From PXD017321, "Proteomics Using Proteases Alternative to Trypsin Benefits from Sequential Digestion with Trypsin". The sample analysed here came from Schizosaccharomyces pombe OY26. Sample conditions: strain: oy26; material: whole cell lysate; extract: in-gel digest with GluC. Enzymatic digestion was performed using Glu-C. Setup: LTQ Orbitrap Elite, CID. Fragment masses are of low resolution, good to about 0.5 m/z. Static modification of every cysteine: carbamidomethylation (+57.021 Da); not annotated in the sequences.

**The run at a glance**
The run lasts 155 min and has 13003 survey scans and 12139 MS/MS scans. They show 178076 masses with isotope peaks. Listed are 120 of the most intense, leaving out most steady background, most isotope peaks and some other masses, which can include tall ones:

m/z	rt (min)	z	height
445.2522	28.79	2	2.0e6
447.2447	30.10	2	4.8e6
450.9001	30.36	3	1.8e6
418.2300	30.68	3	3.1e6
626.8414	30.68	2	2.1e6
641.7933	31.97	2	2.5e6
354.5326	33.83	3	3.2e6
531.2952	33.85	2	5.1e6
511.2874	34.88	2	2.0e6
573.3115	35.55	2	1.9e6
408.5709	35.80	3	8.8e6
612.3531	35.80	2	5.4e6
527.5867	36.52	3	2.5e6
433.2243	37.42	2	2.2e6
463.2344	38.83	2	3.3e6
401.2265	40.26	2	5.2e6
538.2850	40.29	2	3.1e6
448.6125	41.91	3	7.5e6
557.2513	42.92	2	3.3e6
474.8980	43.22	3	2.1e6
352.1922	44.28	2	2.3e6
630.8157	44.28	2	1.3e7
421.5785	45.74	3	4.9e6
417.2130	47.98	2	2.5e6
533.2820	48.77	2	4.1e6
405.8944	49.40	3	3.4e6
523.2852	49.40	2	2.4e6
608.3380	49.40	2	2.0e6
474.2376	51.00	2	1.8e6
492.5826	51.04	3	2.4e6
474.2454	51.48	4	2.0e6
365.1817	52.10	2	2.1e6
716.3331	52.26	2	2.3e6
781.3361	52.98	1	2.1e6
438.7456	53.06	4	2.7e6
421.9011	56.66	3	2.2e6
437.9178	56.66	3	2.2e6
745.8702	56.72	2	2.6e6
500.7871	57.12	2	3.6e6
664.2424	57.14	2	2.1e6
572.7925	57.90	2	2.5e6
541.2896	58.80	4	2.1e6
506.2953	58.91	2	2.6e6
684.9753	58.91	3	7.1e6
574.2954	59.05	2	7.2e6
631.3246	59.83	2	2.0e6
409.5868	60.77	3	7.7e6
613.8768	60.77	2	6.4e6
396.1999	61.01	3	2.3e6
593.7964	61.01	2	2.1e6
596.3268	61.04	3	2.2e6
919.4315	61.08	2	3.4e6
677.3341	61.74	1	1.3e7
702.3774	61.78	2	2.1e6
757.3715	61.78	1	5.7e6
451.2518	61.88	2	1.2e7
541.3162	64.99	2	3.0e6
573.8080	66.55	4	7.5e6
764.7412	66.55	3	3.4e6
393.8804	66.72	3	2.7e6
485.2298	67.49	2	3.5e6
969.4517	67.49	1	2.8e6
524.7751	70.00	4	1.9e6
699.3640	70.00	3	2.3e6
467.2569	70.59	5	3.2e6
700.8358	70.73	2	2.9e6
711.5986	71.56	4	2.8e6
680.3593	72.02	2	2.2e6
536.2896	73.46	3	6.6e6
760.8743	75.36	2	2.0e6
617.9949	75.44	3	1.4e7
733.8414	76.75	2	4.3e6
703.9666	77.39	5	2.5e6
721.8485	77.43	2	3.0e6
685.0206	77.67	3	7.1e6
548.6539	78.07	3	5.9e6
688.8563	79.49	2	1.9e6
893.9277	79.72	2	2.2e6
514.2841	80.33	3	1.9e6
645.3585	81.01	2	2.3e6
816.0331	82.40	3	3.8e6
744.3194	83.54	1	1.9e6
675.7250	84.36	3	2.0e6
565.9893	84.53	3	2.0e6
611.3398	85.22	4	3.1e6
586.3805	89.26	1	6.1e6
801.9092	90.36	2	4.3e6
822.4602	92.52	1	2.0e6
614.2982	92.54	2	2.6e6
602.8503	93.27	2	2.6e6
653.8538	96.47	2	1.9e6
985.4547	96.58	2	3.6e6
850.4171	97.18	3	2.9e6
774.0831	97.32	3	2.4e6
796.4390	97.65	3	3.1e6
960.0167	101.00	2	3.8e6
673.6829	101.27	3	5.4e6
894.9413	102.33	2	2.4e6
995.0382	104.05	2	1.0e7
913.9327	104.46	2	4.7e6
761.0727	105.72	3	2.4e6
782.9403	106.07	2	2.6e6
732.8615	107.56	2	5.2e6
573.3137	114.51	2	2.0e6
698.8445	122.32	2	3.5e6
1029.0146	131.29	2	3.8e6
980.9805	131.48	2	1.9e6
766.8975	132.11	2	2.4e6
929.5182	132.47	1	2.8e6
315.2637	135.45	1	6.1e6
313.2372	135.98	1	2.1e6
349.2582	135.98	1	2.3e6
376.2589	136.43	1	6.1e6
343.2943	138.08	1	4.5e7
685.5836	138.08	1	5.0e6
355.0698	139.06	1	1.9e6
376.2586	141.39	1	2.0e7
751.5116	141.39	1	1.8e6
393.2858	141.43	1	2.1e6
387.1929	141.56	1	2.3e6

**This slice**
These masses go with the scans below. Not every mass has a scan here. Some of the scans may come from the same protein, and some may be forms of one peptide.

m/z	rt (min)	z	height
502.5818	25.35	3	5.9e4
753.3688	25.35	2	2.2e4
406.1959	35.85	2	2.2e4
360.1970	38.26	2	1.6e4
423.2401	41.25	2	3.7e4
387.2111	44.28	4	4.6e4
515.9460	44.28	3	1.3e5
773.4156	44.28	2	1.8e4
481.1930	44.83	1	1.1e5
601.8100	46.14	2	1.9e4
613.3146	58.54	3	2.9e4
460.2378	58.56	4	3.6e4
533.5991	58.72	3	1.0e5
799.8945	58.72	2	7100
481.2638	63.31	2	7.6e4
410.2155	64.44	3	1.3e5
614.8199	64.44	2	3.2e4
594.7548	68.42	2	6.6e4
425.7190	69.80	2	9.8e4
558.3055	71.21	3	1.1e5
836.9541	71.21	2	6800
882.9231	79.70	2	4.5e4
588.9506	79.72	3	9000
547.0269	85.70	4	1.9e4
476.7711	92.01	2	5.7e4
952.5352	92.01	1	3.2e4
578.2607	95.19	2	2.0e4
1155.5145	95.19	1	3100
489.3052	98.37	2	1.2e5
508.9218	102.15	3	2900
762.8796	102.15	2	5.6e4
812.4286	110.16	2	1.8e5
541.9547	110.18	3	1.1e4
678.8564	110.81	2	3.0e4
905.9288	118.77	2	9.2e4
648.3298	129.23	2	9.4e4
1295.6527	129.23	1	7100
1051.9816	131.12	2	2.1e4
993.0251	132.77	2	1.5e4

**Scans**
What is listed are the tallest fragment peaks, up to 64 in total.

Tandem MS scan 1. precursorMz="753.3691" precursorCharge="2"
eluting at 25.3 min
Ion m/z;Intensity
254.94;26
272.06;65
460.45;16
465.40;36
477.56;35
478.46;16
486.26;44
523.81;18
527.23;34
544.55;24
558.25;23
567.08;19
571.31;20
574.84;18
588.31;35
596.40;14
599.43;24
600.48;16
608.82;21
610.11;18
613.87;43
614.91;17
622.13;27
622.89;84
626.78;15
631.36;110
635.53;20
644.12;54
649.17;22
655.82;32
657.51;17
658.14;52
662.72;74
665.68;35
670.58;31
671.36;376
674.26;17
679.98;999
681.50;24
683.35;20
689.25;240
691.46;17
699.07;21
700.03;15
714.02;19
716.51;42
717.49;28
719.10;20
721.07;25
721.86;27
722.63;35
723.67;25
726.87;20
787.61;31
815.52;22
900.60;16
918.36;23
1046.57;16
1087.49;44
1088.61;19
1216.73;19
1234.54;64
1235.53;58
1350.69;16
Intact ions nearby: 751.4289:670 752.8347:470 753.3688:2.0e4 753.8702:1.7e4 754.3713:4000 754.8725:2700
Assignment: RDSTKQVRGSQDE - firm
From: Putative glycine--tRNA ligase (grs1, Q10179)
Peak identities: 679.98 is b12++, 272.06 is b2, 1234.54 is y11, 1235.53 is y11 M+1, 1087.49 is a10, 716.51 is b6, 588.31 is b5, 254.94 is b2-NH3, 918.36 is y8, 815.52 is b7, 571.31 is b5-NH3

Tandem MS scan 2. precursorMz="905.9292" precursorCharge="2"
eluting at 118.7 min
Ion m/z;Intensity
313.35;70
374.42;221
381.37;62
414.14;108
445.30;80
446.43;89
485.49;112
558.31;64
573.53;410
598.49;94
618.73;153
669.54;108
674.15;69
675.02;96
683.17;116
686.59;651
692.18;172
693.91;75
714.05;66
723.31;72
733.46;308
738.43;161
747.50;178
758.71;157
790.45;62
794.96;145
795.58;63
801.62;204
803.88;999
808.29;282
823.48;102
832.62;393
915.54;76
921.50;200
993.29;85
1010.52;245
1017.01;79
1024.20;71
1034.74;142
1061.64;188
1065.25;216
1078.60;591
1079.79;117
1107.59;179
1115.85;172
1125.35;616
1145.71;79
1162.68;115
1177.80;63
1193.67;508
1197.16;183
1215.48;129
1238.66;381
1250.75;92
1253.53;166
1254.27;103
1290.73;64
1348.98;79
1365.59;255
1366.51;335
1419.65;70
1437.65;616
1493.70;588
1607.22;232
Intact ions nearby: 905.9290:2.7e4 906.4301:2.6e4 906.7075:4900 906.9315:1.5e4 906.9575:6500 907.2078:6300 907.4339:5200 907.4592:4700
Assignment: FILAQIDNYDGDQLGE - firm
From: Putative glycine--tRNA ligase (grs1, Q10179)
Peak identities: 686.59 is b6, 1437.65 is y13, 1125.35 is y10, 1078.60 is b9, 1493.70 is b13, 1193.67 is b10, 573.53 is b5, 1238.66 is y11, 1366.51 is y12, 733.46 is y7, 1365.59 is b12, 1010.52 is y9, 374.42 is b3, 801.62 is b7, 1061.64 is b9-NH3, 1107.59 is y10-H2O, 1079.79 is b9 M+1, 669.54 is b6-NH3, 1250.75 is b11, 446.43 is y4, 445.30 is b4, 915.54 is b8, 1419.65 is y13-H2O

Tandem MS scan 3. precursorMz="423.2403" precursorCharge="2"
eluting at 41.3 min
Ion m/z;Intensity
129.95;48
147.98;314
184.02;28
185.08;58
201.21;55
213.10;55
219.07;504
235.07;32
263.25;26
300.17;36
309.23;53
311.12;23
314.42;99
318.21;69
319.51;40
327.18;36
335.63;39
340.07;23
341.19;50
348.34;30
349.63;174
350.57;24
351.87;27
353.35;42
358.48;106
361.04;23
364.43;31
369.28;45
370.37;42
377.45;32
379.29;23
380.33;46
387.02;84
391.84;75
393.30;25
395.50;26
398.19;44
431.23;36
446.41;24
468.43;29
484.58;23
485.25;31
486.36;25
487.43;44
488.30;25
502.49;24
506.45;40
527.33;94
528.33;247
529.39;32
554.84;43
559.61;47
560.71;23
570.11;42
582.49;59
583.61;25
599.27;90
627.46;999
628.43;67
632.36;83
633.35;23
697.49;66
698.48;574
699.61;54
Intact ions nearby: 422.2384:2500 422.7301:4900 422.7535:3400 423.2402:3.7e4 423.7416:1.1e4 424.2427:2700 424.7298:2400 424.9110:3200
Assignment: KSAQLVAE - firm
From: Putative glycine--tRNA ligase (grs1, Q10179)
Peak identities: 627.46 is b6, 698.48 is b7, 219.07 is y2, 147.98 is y1, 528.33 is b5, 314.42 is b6++, 318.21 is y3, 628.43 is b6 M+1, 699.61 is b7 M+1, 398.19 is b4-NH3, 300.17 is y3-H2O, 431.23 is y4, 529.39 is b5 M+1

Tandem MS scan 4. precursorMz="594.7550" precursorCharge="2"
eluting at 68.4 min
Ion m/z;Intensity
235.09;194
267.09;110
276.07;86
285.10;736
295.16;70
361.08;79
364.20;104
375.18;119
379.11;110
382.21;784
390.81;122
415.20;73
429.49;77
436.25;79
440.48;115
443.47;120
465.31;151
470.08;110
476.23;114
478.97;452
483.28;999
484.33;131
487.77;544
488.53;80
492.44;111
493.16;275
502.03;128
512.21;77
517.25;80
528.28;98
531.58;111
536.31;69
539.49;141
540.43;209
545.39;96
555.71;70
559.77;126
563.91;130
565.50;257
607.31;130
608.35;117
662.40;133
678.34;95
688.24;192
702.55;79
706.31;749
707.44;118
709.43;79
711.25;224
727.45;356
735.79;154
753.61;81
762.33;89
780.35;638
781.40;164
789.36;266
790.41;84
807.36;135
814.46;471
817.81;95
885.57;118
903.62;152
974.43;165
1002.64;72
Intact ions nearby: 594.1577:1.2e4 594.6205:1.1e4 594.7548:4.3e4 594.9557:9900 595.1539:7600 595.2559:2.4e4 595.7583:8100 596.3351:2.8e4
Assignment: VDCSMLTPHE - firm
From: Putative glycine--tRNA ligase (grs1, Q10179)
Peak identities: 483.28 is y4, 382.21 is y3, 706.31 is b6, 285.10 is y2, 487.77 is y8++, 814.46 is y7, 727.45 is y6, 789.36 is b7-H2O, 688.24 is b6-H2O, 974.43 is y8, 807.36 is b7, 484.33 is y4 M+1, 375.18 is b3, 707.44 is b6 M+1, 267.09 is y2-H2O, 364.20 is y3-H2O or y6++, 545.39 is y9++, 678.34 is a6, 790.41 is b7-H2O M+1, 709.43 is y6-H2O, 512.21 is b9-H2O++, 536.31 is y9-H2O++

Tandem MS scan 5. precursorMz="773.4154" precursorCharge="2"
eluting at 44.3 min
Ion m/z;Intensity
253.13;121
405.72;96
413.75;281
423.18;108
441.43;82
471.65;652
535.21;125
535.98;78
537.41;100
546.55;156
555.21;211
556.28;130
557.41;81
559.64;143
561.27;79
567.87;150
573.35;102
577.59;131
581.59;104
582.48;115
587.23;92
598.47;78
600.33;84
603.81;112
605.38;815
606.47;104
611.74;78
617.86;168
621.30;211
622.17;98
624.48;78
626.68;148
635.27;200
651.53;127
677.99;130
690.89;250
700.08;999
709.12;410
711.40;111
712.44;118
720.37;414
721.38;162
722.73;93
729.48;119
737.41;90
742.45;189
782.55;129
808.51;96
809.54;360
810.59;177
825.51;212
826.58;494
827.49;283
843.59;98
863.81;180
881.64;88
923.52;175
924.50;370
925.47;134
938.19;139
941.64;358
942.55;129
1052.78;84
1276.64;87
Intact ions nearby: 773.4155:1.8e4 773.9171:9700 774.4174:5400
Assignment: IRATRLDDKTVEE - firm
From: Putative glycine--tRNA ligase (grs1, Q10179)
Peak identities: 700.08 is b12++, 605.38 is y5, 471.65 is b8++, 826.58 is b7, 720.37 is y6, 924.50 is b8-NH3, 809.54 is b7-NH3, 941.64 is b8, 827.49 is b7 M+1, 810.59 is b7-NH3 M+1, 923.52 is b8-H2O, 721.38 is y6 M+1, 925.47 is b8-NH3 M+1, 942.55 is b8 M+1, 253.13 is b2-NH3, 711.40 is b6, 606.47 is y5 M+1, 808.51 is b7-H2O, 1276.64 is y11, 598.47 is b5

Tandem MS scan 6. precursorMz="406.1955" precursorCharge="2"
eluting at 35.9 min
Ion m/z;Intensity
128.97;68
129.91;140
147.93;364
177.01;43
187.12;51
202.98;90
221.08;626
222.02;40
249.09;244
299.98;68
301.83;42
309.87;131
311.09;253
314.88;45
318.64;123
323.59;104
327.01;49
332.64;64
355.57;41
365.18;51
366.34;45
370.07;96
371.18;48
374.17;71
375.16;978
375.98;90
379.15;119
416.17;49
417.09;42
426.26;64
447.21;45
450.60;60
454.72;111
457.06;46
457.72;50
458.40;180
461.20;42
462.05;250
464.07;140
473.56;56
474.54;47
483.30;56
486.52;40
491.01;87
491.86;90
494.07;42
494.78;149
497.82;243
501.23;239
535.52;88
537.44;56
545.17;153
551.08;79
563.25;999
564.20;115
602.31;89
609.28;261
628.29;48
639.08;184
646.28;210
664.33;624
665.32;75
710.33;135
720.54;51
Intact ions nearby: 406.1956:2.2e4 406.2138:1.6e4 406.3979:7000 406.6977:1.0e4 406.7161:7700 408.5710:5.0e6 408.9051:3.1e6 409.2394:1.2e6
Assignment: TFKDATE - tentative; else TFTNSIE - speculative
From: Putative uncharacterized oxidoreductase C1773.04 (SPBC1773.04, O94563), if the peptide is right
Peak identities (top candidate): 563.25 is y5, 221.08 is a2, 664.33 is b6, 147.93 is y1, 249.09 is y2 or b2, 646.28 is b6-H2O, 545.17 is b5-H2O or y5-H2O, 710.33 is y6, 564.20 is y5 M+1, 665.32 is b6 M+1

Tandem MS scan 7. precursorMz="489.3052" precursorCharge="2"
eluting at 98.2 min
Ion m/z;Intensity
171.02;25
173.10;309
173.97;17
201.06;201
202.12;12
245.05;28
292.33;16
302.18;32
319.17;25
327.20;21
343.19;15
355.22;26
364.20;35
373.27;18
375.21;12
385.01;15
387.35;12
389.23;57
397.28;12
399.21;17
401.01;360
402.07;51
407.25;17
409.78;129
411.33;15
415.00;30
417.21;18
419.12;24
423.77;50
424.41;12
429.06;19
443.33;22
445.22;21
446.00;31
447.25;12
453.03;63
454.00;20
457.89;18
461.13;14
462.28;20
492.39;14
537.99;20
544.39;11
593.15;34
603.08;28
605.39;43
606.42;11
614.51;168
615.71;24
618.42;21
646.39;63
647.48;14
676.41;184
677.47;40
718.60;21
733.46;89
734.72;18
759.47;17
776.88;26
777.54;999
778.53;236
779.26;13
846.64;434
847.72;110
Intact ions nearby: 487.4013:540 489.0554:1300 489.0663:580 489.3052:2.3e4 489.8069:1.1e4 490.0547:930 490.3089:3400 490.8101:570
Assignment: SLYKLAGLL - firm
From: Putative uncharacterized oxidoreductase C1773.04 (SPBC1773.04, O94563)
Peak identities: 777.54 is y7, 846.64 is b8, 173.10 is a2, 778.53 is y7 M+1, 201.06 is b2, 676.41 is b6, 614.51 is y6, 847.72 is b8 M+1, 733.46 is b7, 389.23 is y7++, 605.39 is b5, 677.47 is b6 M+1, 364.20 is b3, 302.18 is y3, 446.00 is y8++, 355.22 is y4-H2O, 606.42 is b5 M+1

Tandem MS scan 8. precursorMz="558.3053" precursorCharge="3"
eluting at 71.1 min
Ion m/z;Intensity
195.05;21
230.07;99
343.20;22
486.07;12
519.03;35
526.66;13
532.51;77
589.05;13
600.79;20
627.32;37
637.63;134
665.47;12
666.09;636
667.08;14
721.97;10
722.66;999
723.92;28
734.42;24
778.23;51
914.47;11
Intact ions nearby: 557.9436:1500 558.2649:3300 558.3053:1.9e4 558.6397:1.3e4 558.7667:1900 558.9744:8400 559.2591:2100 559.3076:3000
Assignment: TQIGPSGGLKGYLRPE - good
From: Putative glycine--tRNA ligase (grs1, Q10179)
Peak identities: 722.66 is y14++, 666.09 is y13++, 637.63 is y12++, 230.07 is b2, 734.42 is y6, 343.20 is b3

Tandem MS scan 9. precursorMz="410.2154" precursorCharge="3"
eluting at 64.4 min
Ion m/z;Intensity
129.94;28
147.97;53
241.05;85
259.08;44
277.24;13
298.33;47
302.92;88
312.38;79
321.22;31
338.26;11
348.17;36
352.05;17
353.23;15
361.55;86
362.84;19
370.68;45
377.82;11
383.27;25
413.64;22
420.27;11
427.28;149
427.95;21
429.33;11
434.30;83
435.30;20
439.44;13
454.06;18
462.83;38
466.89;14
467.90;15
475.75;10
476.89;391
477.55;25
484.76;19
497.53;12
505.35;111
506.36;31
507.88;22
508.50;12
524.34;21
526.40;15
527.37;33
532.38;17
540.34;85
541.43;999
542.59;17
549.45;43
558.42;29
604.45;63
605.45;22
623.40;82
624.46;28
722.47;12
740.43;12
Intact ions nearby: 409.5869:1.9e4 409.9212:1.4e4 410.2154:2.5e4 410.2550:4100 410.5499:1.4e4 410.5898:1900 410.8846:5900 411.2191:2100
Assignment: IFRADHLVEE - good
From: Putative glycine--tRNA ligase (grs1, Q10179)
Peak identities: 541.43 is b9++, 476.89 is b8++, 427.28 is b7++, 361.55 is b9+++ or b6-H2O++, 147.97 is y1, 370.68 is b6++, 259.08 is y2-H2O, 558.42 is y9++

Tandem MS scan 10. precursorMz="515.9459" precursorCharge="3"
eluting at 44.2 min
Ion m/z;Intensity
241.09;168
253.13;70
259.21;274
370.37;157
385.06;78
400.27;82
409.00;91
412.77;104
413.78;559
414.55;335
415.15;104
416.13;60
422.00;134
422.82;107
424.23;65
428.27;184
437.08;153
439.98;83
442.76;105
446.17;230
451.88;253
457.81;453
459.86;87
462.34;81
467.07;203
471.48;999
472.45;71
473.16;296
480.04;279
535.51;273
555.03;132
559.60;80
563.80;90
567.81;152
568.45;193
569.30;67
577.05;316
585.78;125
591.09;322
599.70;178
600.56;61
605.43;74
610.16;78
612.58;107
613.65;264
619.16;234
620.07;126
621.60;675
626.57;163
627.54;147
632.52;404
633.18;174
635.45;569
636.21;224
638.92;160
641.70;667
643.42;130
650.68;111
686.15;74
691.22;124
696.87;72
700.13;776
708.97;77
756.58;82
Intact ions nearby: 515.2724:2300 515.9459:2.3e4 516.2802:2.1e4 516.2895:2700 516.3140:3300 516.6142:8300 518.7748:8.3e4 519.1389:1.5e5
Same neutral mass as scan 5, in a different charge state and at about the same time. The peaks in common include that scan's b8++, b12++ and y5.
Assignment: IRATRLDDKTVEE - firm
From: Putative glycine--tRNA ligase (grs1, Q10179)
Peak identities: 471.48 is b8++, 700.13 is b12++, 635.45 is b11++, 413.78 is b7++, 577.05 is b10-H2O++, 535.51 is b9++, 638.92 is y11++, 585.78 is b10++, 605.43 is y5, 253.13 is b2-NH3

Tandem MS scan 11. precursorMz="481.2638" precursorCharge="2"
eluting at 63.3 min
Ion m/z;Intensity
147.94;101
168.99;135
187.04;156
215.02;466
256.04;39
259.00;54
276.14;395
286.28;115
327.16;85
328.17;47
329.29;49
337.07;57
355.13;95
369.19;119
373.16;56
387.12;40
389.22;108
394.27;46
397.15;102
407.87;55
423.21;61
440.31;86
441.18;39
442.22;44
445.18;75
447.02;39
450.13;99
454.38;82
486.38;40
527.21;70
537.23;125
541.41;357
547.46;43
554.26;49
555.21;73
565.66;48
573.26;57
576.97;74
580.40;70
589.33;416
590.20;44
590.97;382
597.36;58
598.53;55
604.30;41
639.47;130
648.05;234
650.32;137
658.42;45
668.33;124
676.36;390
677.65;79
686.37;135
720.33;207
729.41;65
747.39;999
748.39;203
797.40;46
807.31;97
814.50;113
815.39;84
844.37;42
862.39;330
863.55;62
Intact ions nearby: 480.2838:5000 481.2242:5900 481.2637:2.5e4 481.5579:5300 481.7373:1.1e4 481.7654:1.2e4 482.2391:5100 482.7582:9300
Assignment: VDASLSIKE - firm
From: Putative uncharacterized oxidoreductase C1773.04 (SPBC1773.04, O94563)
Peak identities: 747.39 is y7, 215.02 is b2, 589.33 is y5, 276.14 is y2, 676.36 is y6, 862.39 is y8, 748.39 is y7 M+1, 187.04 is a2, 686.37 is b7, 668.33 is b7-H2O, 286.28 is y5-H2O++ or b3, 814.50 is b8, 389.22 is y3, 147.94 is y1, 355.13 is b4-H2O, 555.21 is b6-H2O, 729.41 is y7-H2O, 863.55 is y8 M+1, 573.26 is b6, 373.16 is b4, 797.40 is b8-NH3, 590.20 is y5 M+1, 844.37 is y8-H2O, 486.38 is b5

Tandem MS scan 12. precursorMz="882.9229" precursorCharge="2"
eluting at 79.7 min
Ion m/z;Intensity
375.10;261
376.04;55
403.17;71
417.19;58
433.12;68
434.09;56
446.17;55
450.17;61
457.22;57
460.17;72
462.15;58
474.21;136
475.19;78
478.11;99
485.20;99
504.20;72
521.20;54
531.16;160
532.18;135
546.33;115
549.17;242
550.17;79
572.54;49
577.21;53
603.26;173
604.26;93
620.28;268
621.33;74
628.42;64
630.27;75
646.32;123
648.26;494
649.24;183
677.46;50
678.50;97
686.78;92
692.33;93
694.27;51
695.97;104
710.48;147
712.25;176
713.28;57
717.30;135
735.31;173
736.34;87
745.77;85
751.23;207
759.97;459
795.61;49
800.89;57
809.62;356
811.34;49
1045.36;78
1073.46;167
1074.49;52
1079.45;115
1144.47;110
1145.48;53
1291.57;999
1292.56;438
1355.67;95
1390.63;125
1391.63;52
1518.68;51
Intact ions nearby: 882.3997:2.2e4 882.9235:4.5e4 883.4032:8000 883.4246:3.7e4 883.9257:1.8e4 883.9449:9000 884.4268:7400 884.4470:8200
Assignment: FVQVPDCRAPNAYVE - firm
From: Putative uncharacterized oxidoreductase C1773.04 (SPBC1773.04, O94563)
Peak identities: 1291.57 is y11, 759.97 is y13++ or b13++, 1292.56 is y11 M+1, 809.62 is y14++ or b14++, 375.10 is b3, 1073.46 is b9, 531.16 is y9-H2O++, 474.21 is b4, 1390.63 is y12, 646.32 is y11++, 1079.45 is y9, 695.97 is y12++, 678.50 is b12++, 1355.67 is b12, 692.33 is y6, 686.78 is y12-H2O++, 460.17 is y8++, 457.22 is b4-NH3, 446.17 is a4, 376.04 is b3 M+1, 577.21 is y5-H2O, 1391.63 is y12 M+1, 1074.49 is b9 M+1

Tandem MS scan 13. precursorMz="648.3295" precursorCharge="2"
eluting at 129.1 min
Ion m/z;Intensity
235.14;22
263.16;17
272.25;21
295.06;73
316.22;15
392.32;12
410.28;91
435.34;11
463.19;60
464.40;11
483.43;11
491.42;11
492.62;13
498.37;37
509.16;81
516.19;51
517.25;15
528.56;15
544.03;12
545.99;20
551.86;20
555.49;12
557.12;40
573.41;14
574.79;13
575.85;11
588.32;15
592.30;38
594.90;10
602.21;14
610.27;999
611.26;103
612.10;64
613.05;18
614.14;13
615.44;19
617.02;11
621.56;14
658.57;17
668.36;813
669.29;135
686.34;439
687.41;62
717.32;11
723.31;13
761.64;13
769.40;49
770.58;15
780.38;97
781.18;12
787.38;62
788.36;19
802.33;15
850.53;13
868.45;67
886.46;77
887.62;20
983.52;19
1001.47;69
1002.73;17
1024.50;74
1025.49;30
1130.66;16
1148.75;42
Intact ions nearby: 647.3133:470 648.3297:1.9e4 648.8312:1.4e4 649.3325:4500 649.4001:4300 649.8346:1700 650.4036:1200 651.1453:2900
Assignment: LGTPFGLTVDFE - firm
From: Putative glycine--tRNA ligase (grs1, Q10179)
Peak identities: 610.27 is y5, 668.36 is b7-H2O, 686.34 is b7, 669.29 is b7-H2O M+1, 611.26 is y5 M+1, 780.38 is y7, 410.28 is y3, 509.16 is y4, 886.46 is b9, 1024.50 is y9, 295.06 is y2, 1001.47 is b10, 868.45 is b9-H2O, 687.41 is b7 M+1, 787.38 is b8, 516.19 is b5, 769.40 is b8-H2O, 1148.75 is b11, 592.30 is y5-H2O, 498.37 is b5-H2O, 1025.49 is y9 M+1, 272.25 is b3, 887.62 is b9 M+1, 788.36 is b8 M+1, 770.58 is b8-H2O M+1, 517.25 is b5 M+1, 781.18 is y7 M+1

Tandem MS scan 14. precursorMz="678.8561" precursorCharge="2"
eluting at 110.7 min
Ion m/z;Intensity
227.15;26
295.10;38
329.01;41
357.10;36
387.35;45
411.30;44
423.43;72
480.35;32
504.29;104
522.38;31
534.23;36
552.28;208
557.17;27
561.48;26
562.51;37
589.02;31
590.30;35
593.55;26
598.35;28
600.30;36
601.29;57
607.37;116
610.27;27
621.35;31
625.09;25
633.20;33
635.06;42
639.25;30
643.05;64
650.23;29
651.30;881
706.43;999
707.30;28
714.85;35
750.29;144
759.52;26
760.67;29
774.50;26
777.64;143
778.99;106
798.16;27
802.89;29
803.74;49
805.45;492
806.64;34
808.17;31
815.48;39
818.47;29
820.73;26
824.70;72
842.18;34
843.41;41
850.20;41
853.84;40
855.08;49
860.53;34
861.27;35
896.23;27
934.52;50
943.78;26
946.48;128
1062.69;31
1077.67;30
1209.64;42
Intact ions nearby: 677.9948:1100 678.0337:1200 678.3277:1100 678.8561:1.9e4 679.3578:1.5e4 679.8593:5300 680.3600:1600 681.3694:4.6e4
Assignment: ALPEPVVVEQFE - firm
From: Putative glycine--tRNA ligase (grs1, Q10179)
Peak identities: 706.43 is b7, 651.30 is y5, 805.45 is b8, 552.28 is y4, 750.29 is y6, 946.48 is y8, 607.37 is b6, 934.52 is b9, 411.30 is b4, 1209.64 is b11, 295.10 is y2, 534.23 is y4-H2O, 806.64 is b8 M+1, 633.20 is y5-H2O, 480.35 is a5, 1062.69 is b10, 707.30 is b7 M+1

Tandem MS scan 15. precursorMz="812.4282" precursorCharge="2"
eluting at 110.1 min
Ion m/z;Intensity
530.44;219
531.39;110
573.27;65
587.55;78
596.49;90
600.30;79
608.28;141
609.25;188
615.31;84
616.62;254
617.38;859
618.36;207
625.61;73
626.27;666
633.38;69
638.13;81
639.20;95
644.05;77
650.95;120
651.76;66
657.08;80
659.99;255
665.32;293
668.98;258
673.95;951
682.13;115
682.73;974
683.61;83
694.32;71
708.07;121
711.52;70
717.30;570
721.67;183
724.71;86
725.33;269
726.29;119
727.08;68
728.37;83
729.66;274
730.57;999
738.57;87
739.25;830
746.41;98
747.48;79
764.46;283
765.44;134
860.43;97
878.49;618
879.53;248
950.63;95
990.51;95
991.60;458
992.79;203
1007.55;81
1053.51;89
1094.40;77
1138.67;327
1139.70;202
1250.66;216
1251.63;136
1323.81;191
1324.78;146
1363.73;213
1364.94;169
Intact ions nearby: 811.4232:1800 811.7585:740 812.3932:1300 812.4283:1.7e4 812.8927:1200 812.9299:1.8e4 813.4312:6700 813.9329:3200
Assignment: TAQGQFLNFSRLLE - firm
From: Putative glycine--tRNA ligase (grs1, Q10179)
Peak identities: 682.73 is b12++, 617.38 is y5, 739.25 is b13++, 878.49 is y7, 991.60 is y8, 1138.67 is y9, 764.46 is y6, 879.53 is y7 M+1, 530.44 is y4, 1250.66 is b11, 1363.73 is b12, 618.36 is y5 M+1, 992.79 is y8 M+1, 1139.70 is y9 M+1, 1323.81 is y11, 1324.78 is y11 M+1, 1251.63 is b11 M+1, 765.44 is y6 M+1, 746.41 is b7, 860.43 is b8, 990.51 is b9-NH3, 615.31 is b6-H2O, 728.37 is b7-H2O, 1007.55 is b9, 600.30 is y5-NH3, 633.38 is b6

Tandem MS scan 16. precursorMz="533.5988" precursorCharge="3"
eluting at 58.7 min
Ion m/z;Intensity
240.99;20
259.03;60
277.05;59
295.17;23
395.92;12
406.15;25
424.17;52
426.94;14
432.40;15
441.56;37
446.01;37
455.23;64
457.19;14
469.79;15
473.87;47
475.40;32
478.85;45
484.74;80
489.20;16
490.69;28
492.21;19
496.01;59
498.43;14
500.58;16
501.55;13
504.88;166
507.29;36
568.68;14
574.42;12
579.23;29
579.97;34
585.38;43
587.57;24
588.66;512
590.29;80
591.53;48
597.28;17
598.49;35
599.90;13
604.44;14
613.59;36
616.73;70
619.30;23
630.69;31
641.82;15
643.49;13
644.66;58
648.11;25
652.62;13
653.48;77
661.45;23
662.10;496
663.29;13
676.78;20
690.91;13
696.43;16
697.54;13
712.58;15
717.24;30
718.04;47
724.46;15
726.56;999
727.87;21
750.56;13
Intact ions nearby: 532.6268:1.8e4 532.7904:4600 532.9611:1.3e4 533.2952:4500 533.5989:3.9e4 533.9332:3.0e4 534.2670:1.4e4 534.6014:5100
Assignment: VSKAAAFDRTQFEE - firm
From: Putative glycine--tRNA ligase (grs1, Q10179)
Peak identities: 726.56 is b13++, 588.66 is b11++, 662.10 is b12++, 484.74 is b13+++, 277.05 is y2, 424.17 is y3, 473.87 is b9++, 406.15 is y3-H2O

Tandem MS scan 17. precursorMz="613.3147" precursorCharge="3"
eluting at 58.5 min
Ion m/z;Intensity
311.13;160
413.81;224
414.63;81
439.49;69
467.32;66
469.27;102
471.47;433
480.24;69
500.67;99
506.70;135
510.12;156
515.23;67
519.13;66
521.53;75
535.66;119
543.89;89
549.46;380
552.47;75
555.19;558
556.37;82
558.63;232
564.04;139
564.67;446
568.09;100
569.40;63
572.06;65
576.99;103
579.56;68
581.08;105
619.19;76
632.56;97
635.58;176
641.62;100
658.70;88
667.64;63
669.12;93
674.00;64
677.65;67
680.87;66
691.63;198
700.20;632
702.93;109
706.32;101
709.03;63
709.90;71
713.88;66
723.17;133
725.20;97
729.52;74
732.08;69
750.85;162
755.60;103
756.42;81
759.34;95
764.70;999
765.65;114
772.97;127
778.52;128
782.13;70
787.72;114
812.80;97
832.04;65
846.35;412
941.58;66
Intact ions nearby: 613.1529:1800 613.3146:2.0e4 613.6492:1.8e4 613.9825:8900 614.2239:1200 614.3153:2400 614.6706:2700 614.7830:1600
Compared with scan 5, this peptide measures about 292.11 Da heavier. The peaks in common include scan 5's b8, b8++ and b12++.
Assignment: IRATRLDDKTVEEYE - firm
From: Putative glycine--tRNA ligase (grs1, Q10179)
Peak identities: 764.70 is b13++, 700.20 is b12++, 564.67 is y9++ or b14+++, 471.47 is b8++, 846.35 is b14++, 413.81 is b7++, 635.58 is b11++, 311.13 is y2, 506.70 is y8++, 535.66 is b9++, 755.60 is b13-H2O++, 576.99 is b10-H2O++, 941.58 is b8, 569.40 is y4

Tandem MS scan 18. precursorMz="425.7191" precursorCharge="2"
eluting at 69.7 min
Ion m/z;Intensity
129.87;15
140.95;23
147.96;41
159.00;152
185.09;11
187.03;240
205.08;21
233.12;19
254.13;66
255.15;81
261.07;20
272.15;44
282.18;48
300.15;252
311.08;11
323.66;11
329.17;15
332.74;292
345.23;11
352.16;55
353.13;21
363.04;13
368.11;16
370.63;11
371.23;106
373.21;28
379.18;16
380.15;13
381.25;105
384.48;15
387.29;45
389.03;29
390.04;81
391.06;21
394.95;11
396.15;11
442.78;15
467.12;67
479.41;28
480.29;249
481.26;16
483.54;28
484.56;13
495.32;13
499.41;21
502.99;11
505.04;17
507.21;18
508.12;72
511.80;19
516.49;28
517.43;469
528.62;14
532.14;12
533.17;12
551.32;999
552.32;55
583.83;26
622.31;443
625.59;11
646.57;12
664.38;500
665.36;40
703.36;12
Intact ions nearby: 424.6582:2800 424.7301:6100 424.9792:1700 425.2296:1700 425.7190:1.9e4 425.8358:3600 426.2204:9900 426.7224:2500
Assignment: DALAKFGE - firm
From: Putative glycine--tRNA ligase (grs1, Q10179)
Peak identities: 551.32 is y5, 664.38 is y6, 332.74 is y6++, 300.15 is b3, 480.29 is y4, 187.03 is b2, 159.00 is a2, 371.23 is b4, 552.32 is y5 M+1, 352.16 is y3, 282.18 is b3-H2O, 272.15 is a3, 147.96 is y1, 665.36 is y6 M+1, 499.41 is b5, 205.08 is y2

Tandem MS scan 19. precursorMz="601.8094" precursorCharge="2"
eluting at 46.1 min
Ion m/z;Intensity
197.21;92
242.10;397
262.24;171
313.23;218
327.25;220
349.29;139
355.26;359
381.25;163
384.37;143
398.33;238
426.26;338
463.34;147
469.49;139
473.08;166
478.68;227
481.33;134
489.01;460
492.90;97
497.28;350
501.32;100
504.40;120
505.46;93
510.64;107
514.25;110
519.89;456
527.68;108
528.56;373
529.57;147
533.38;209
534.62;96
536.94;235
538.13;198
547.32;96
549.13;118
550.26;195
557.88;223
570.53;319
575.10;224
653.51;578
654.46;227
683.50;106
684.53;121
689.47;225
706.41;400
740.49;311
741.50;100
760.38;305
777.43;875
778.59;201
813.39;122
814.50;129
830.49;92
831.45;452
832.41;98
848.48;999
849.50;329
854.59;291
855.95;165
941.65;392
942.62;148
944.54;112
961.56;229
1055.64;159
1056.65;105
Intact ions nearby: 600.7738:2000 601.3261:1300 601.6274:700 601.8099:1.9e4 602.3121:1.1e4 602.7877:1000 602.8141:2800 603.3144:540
Assignment: GALIAARSNSNE - firm
From: Mitochondrial inner membrane m-AAA protease component yta12 (yta12, Q9HGM3)
Peak identities: 848.48 is y8, 777.43 is y7, 653.51 is b7, 706.41 is y6, 242.10 is b3, 941.65 is b10, 528.56 is b11++, 355.26 is b4, 497.28 is b6, 426.26 is b5, 849.50 is y8 M+1, 740.49 is b8, 854.59 is b9, 398.33 is a5, 961.56 is y9, 654.46 is b7 M+1, 327.25 is a4 or b7++, 778.59 is y7 M+1, 550.26 is y5, 262.24 is y2, 1055.64 is b11, 942.62 is b10 M+1, 463.34 is y4, 349.29 is y3, 481.33 is y9++, 944.54 is y9-NH3, 741.50 is b8 M+1, 830.49 is y8-H2O

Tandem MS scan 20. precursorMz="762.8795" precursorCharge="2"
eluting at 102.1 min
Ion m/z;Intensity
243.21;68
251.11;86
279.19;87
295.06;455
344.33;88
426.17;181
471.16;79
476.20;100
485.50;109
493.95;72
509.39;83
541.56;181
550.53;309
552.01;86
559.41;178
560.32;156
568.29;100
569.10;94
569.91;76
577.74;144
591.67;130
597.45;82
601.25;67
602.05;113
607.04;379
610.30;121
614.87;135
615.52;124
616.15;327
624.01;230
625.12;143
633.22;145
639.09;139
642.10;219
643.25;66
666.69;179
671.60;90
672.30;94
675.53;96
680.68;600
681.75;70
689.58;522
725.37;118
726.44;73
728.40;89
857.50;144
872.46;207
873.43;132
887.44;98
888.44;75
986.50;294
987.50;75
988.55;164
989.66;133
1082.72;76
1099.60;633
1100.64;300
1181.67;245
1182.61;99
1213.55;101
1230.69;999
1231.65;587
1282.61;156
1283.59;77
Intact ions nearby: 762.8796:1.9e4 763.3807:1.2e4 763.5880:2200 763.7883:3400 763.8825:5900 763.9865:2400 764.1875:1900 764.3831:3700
Assignment: LETPRQFNLMFE - firm
From: Putative glycine--tRNA ligase (grs1, Q10179)
Peak identities: 1230.69 is b10, 1099.60 is b9, 1231.65 is b10 M+1, 689.58 is b11++, 295.06 is y2, 616.15 is b10++, 550.53 is b9++, 1100.64 is b9 M+1, 986.50 is b8, 1181.67 is y9, 642.10 is y10++, 872.46 is b7, 426.17 is y3, 1282.61 is y10, 873.43 is b7 M+1, 725.37 is b6, 1213.55 is b10-NH3, 1182.61 is y9 M+1, 344.33 is b3, 597.45 is b5, 1283.59 is y10 M+1, 1082.72 is b9-NH3, 987.50 is b8 M+1, 726.44 is b6 M+1, 493.95 is b8++, 243.21 is b2

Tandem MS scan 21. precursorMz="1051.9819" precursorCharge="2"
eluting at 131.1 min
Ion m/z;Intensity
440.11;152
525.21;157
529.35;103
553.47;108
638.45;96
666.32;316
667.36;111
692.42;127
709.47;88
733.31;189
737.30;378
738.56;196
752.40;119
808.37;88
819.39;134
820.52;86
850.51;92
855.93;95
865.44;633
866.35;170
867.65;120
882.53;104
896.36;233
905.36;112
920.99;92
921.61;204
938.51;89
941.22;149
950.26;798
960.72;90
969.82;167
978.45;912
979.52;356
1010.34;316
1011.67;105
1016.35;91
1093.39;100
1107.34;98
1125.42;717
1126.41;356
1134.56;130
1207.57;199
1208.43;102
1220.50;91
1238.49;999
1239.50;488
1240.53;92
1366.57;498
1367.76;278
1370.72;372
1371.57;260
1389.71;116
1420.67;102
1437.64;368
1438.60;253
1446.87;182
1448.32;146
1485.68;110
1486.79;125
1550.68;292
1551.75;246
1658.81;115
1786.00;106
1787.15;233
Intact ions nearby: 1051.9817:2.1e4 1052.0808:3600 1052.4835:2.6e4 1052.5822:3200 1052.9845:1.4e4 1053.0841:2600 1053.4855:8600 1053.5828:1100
Against scan 2, this peptide measures about 292.11 Da heavier. Recurring here: that scan's y7, y9, y10, y11, y12 and y13. Shifted by that mass: that scan's b3 to 666.32 (b5 here), b4 to 737.30 (b6 here), b5 to 865.44 (b7 here), b6 to 978.45 (b8 here), b8 to 1207.57 (b10 here).
Assignment: YEFILAQIDNYDGDQLGE - firm
From: Putative glycine--tRNA ligase (grs1, Q10179)
Peak identities: 1238.49 is y11, 978.45 is b8, 1125.42 is y10, 865.44 is b7, 1366.57 is y12, 1239.50 is y11 M+1, 737.30 is b6, 1370.72 is b11, 1437.64 is y13, 979.52 is b8 M+1, 1126.41 is y10 M+1, 666.32 is b5, 1010.34 is y9, 1550.68 is y14, 1367.76 is y12 M+1, 1371.57 is b11 M+1, 1438.60 is y13 M+1, 1551.75 is y14 M+1, 896.36 is y8, 1207.57 is b10, 733.31 is y7, 866.35 is b7 M+1, 525.21 is a4, 440.11 is b3, 1486.79 is b12 M+1, 667.36 is b5 M+1, 1485.68 is b12, 1208.43 is b10 M+1, 1220.50 is y11-H2O, 709.47 is a6

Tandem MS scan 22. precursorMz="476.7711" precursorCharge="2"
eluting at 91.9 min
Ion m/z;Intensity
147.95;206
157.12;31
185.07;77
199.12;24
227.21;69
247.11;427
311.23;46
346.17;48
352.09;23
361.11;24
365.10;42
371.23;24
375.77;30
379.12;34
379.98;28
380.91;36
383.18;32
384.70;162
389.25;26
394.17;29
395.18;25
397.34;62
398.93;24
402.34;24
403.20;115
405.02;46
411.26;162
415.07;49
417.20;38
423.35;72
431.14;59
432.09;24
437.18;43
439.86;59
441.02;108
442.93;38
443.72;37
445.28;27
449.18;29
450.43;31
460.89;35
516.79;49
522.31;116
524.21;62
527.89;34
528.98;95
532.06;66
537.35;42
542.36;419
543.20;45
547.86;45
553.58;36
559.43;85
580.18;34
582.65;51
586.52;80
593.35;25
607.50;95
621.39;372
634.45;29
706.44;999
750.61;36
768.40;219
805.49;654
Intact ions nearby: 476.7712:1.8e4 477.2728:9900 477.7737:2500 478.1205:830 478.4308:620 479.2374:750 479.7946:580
Against scan 14, this peptide measures about 404.17 Da lighter. Recurring here: scan 14's b4, b6, b7 and b8. Shifted by that mass: that scan's y4 to 147.95 (y1 here), y5 to 247.11 (y2 here), y6 to 346.17 (y3 here), y8 to 542.36 (y5 here).
Assignment: ALPEPVVVE - firm
From: Putative glycine--tRNA ligase (grs1, Q10179)
Peak identities: 706.44 is b7, 805.49 is b8, 247.11 is y2, 542.36 is y5, 768.40 is y7, 147.95 is y1, 411.26 is b4, 607.50 is b6, 185.07 is b2, 346.17 is y3, 543.20 is y5 M+1, 157.12 is a2, 445.28 is y4

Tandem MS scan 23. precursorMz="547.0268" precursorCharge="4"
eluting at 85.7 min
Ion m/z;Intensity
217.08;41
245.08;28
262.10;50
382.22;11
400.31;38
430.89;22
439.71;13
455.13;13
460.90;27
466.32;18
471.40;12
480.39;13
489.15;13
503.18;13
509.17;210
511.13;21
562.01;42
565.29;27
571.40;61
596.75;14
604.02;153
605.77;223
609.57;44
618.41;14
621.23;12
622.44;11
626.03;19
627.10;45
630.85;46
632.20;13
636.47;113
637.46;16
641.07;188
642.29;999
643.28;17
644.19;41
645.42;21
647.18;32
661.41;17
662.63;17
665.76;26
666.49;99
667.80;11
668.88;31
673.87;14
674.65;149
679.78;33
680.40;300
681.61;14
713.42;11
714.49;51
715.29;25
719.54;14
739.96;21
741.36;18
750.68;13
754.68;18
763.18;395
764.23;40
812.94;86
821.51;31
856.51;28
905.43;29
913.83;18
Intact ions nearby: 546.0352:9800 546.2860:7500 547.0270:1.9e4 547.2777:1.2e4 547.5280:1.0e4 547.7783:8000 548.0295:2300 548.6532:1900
Assignment: FNN(+0.98)GKVPFASAMVGKAFRNE - tentative; else FN(+0.98)NGKVPFASAMVGKAFRNE - speculative
From: Putative glycine--tRNA ligase (grs1, Q10179), if the peptide is right
Peak identities (top candidate): 642.29 is y18+++ or b18+++, 763.18 is y14++, 680.40 is y19+++ or b19+++, 605.77 is y11++, 509.17 is y14+++, 641.07 is y12++, 604.02 is y17+++, 714.49 is y13++, 644.19 is b6-NH3, 821.51 is y7, 905.43 is b8, 460.90 is y8++, 565.29 is y4

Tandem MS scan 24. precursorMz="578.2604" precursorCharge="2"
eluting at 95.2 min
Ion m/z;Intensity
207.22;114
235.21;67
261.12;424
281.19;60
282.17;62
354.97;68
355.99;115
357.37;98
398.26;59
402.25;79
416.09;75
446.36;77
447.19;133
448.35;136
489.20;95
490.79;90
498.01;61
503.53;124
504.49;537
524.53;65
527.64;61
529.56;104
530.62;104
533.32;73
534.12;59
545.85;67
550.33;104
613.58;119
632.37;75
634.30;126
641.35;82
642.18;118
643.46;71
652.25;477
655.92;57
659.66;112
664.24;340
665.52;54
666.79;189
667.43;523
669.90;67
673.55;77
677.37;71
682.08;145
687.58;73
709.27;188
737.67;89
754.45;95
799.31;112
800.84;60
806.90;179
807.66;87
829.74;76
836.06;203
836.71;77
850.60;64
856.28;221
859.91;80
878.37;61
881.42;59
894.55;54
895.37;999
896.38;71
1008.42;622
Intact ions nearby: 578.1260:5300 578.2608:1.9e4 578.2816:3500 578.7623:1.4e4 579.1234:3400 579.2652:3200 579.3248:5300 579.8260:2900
Assignment: IQCSYGWIE - firm
From: Putative glycine--tRNA ligase (grs1, Q10179)
Peak identities: 895.37 is b7, 1008.42 is b8, 667.43 is y5, 652.25 is b5, 261.12 is y2, 709.27 is b6, 447.19 is y3, 634.30 is b5-H2O, 489.20 is b4, 754.45 is y6, 402.25 is b3, 878.37 is b7-NH3

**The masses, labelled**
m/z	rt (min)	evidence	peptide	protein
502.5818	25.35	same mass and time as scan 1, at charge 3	RDSTKQVRGSQDE	grs1
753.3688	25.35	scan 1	RDSTKQVRGSQDE	grs1
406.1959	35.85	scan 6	TFKDATE (uncertain)	SPBC1773.04, if the peptide is right
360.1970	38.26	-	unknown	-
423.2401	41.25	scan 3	KSAQLVAE	grs1
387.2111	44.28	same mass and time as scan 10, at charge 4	IRATRLDDKTVEE	grs1
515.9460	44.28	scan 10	IRATRLDDKTVEE	grs1
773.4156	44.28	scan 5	IRATRLDDKTVEE	grs1
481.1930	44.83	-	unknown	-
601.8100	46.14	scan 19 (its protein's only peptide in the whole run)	GALIAARSNSNE	yta12 (rests on one peptide)
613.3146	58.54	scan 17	IRATRLDDKTVEEYE	grs1
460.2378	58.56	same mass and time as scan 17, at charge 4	IRATRLDDKTVEEYE	grs1
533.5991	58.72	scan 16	VSKAAAFDRTQFEE	grs1
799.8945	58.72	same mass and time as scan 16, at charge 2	VSKAAAFDRTQFEE	grs1
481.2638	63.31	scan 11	VDASLSIKE	SPBC1773.04
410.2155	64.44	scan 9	IFRADHLVEE	grs1
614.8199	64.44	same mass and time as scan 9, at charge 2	IFRADHLVEE	grs1
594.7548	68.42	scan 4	VDCSMLTPHE	grs1
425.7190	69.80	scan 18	DALAKFGE	grs1
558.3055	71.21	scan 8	TQIGPSGGLKGYLRPE	grs1
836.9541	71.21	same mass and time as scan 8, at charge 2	TQIGPSGGLKGYLRPE	grs1
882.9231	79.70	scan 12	FVQVPDCRAPNAYVE	SPBC1773.04
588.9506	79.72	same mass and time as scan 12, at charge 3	FVQVPDCRAPNAYVE	SPBC1773.04
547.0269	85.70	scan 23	FNN(+0.98)GKVPFASAMVGKAFRNE (uncertain)	grs1, if the peptide is right
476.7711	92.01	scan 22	ALPEPVVVE	grs1
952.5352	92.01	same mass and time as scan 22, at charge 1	ALPEPVVVE	grs1
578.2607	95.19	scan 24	IQCSYGWIE	grs1
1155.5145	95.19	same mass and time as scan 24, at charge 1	IQCSYGWIE	grs1
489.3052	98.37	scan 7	SLYKLAGLL	SPBC1773.04
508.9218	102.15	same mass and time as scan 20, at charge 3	LETPRQFNLMFE	grs1
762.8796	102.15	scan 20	LETPRQFNLMFE	grs1
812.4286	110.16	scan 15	TAQGQFLNFSRLLE	grs1
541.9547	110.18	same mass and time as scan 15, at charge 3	TAQGQFLNFSRLLE	grs1
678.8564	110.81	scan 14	ALPEPVVVEQFE	grs1
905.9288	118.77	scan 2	FILAQIDNYDGDQLGE	grs1
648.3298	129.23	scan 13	LGTPFGLTVDFE	grs1
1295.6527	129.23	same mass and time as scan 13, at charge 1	LGTPFGLTVDFE	grs1
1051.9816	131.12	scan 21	YEFILAQIDNYDGDQLGE	grs1
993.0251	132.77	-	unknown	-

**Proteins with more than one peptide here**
- Scans 1, 2, 3, 4, 5, 8, 9, 10, 13, 14, 15, 16, 17, 18, 20, 21, 22 and 24: 17 peptides of Putative glycine--tRNA ligase (grs1, Q10179). These scans cover residues 4-17, 69-78, 102-111, 148-178, 194-235, 372-380, 408-419, 453-460, 587-598, 610-622 and 639-646 of its 652 residues. Scan 23 may belong here too.
- Scans 7, 11 and 12: 3 peptides of Putative uncharacterized oxidoreductase C1773.04 (SPBC1773.04, O94563). These scans cover residues 55-69, 302-310 and 328-336 of its 336 residues. Scan 6 may belong here too.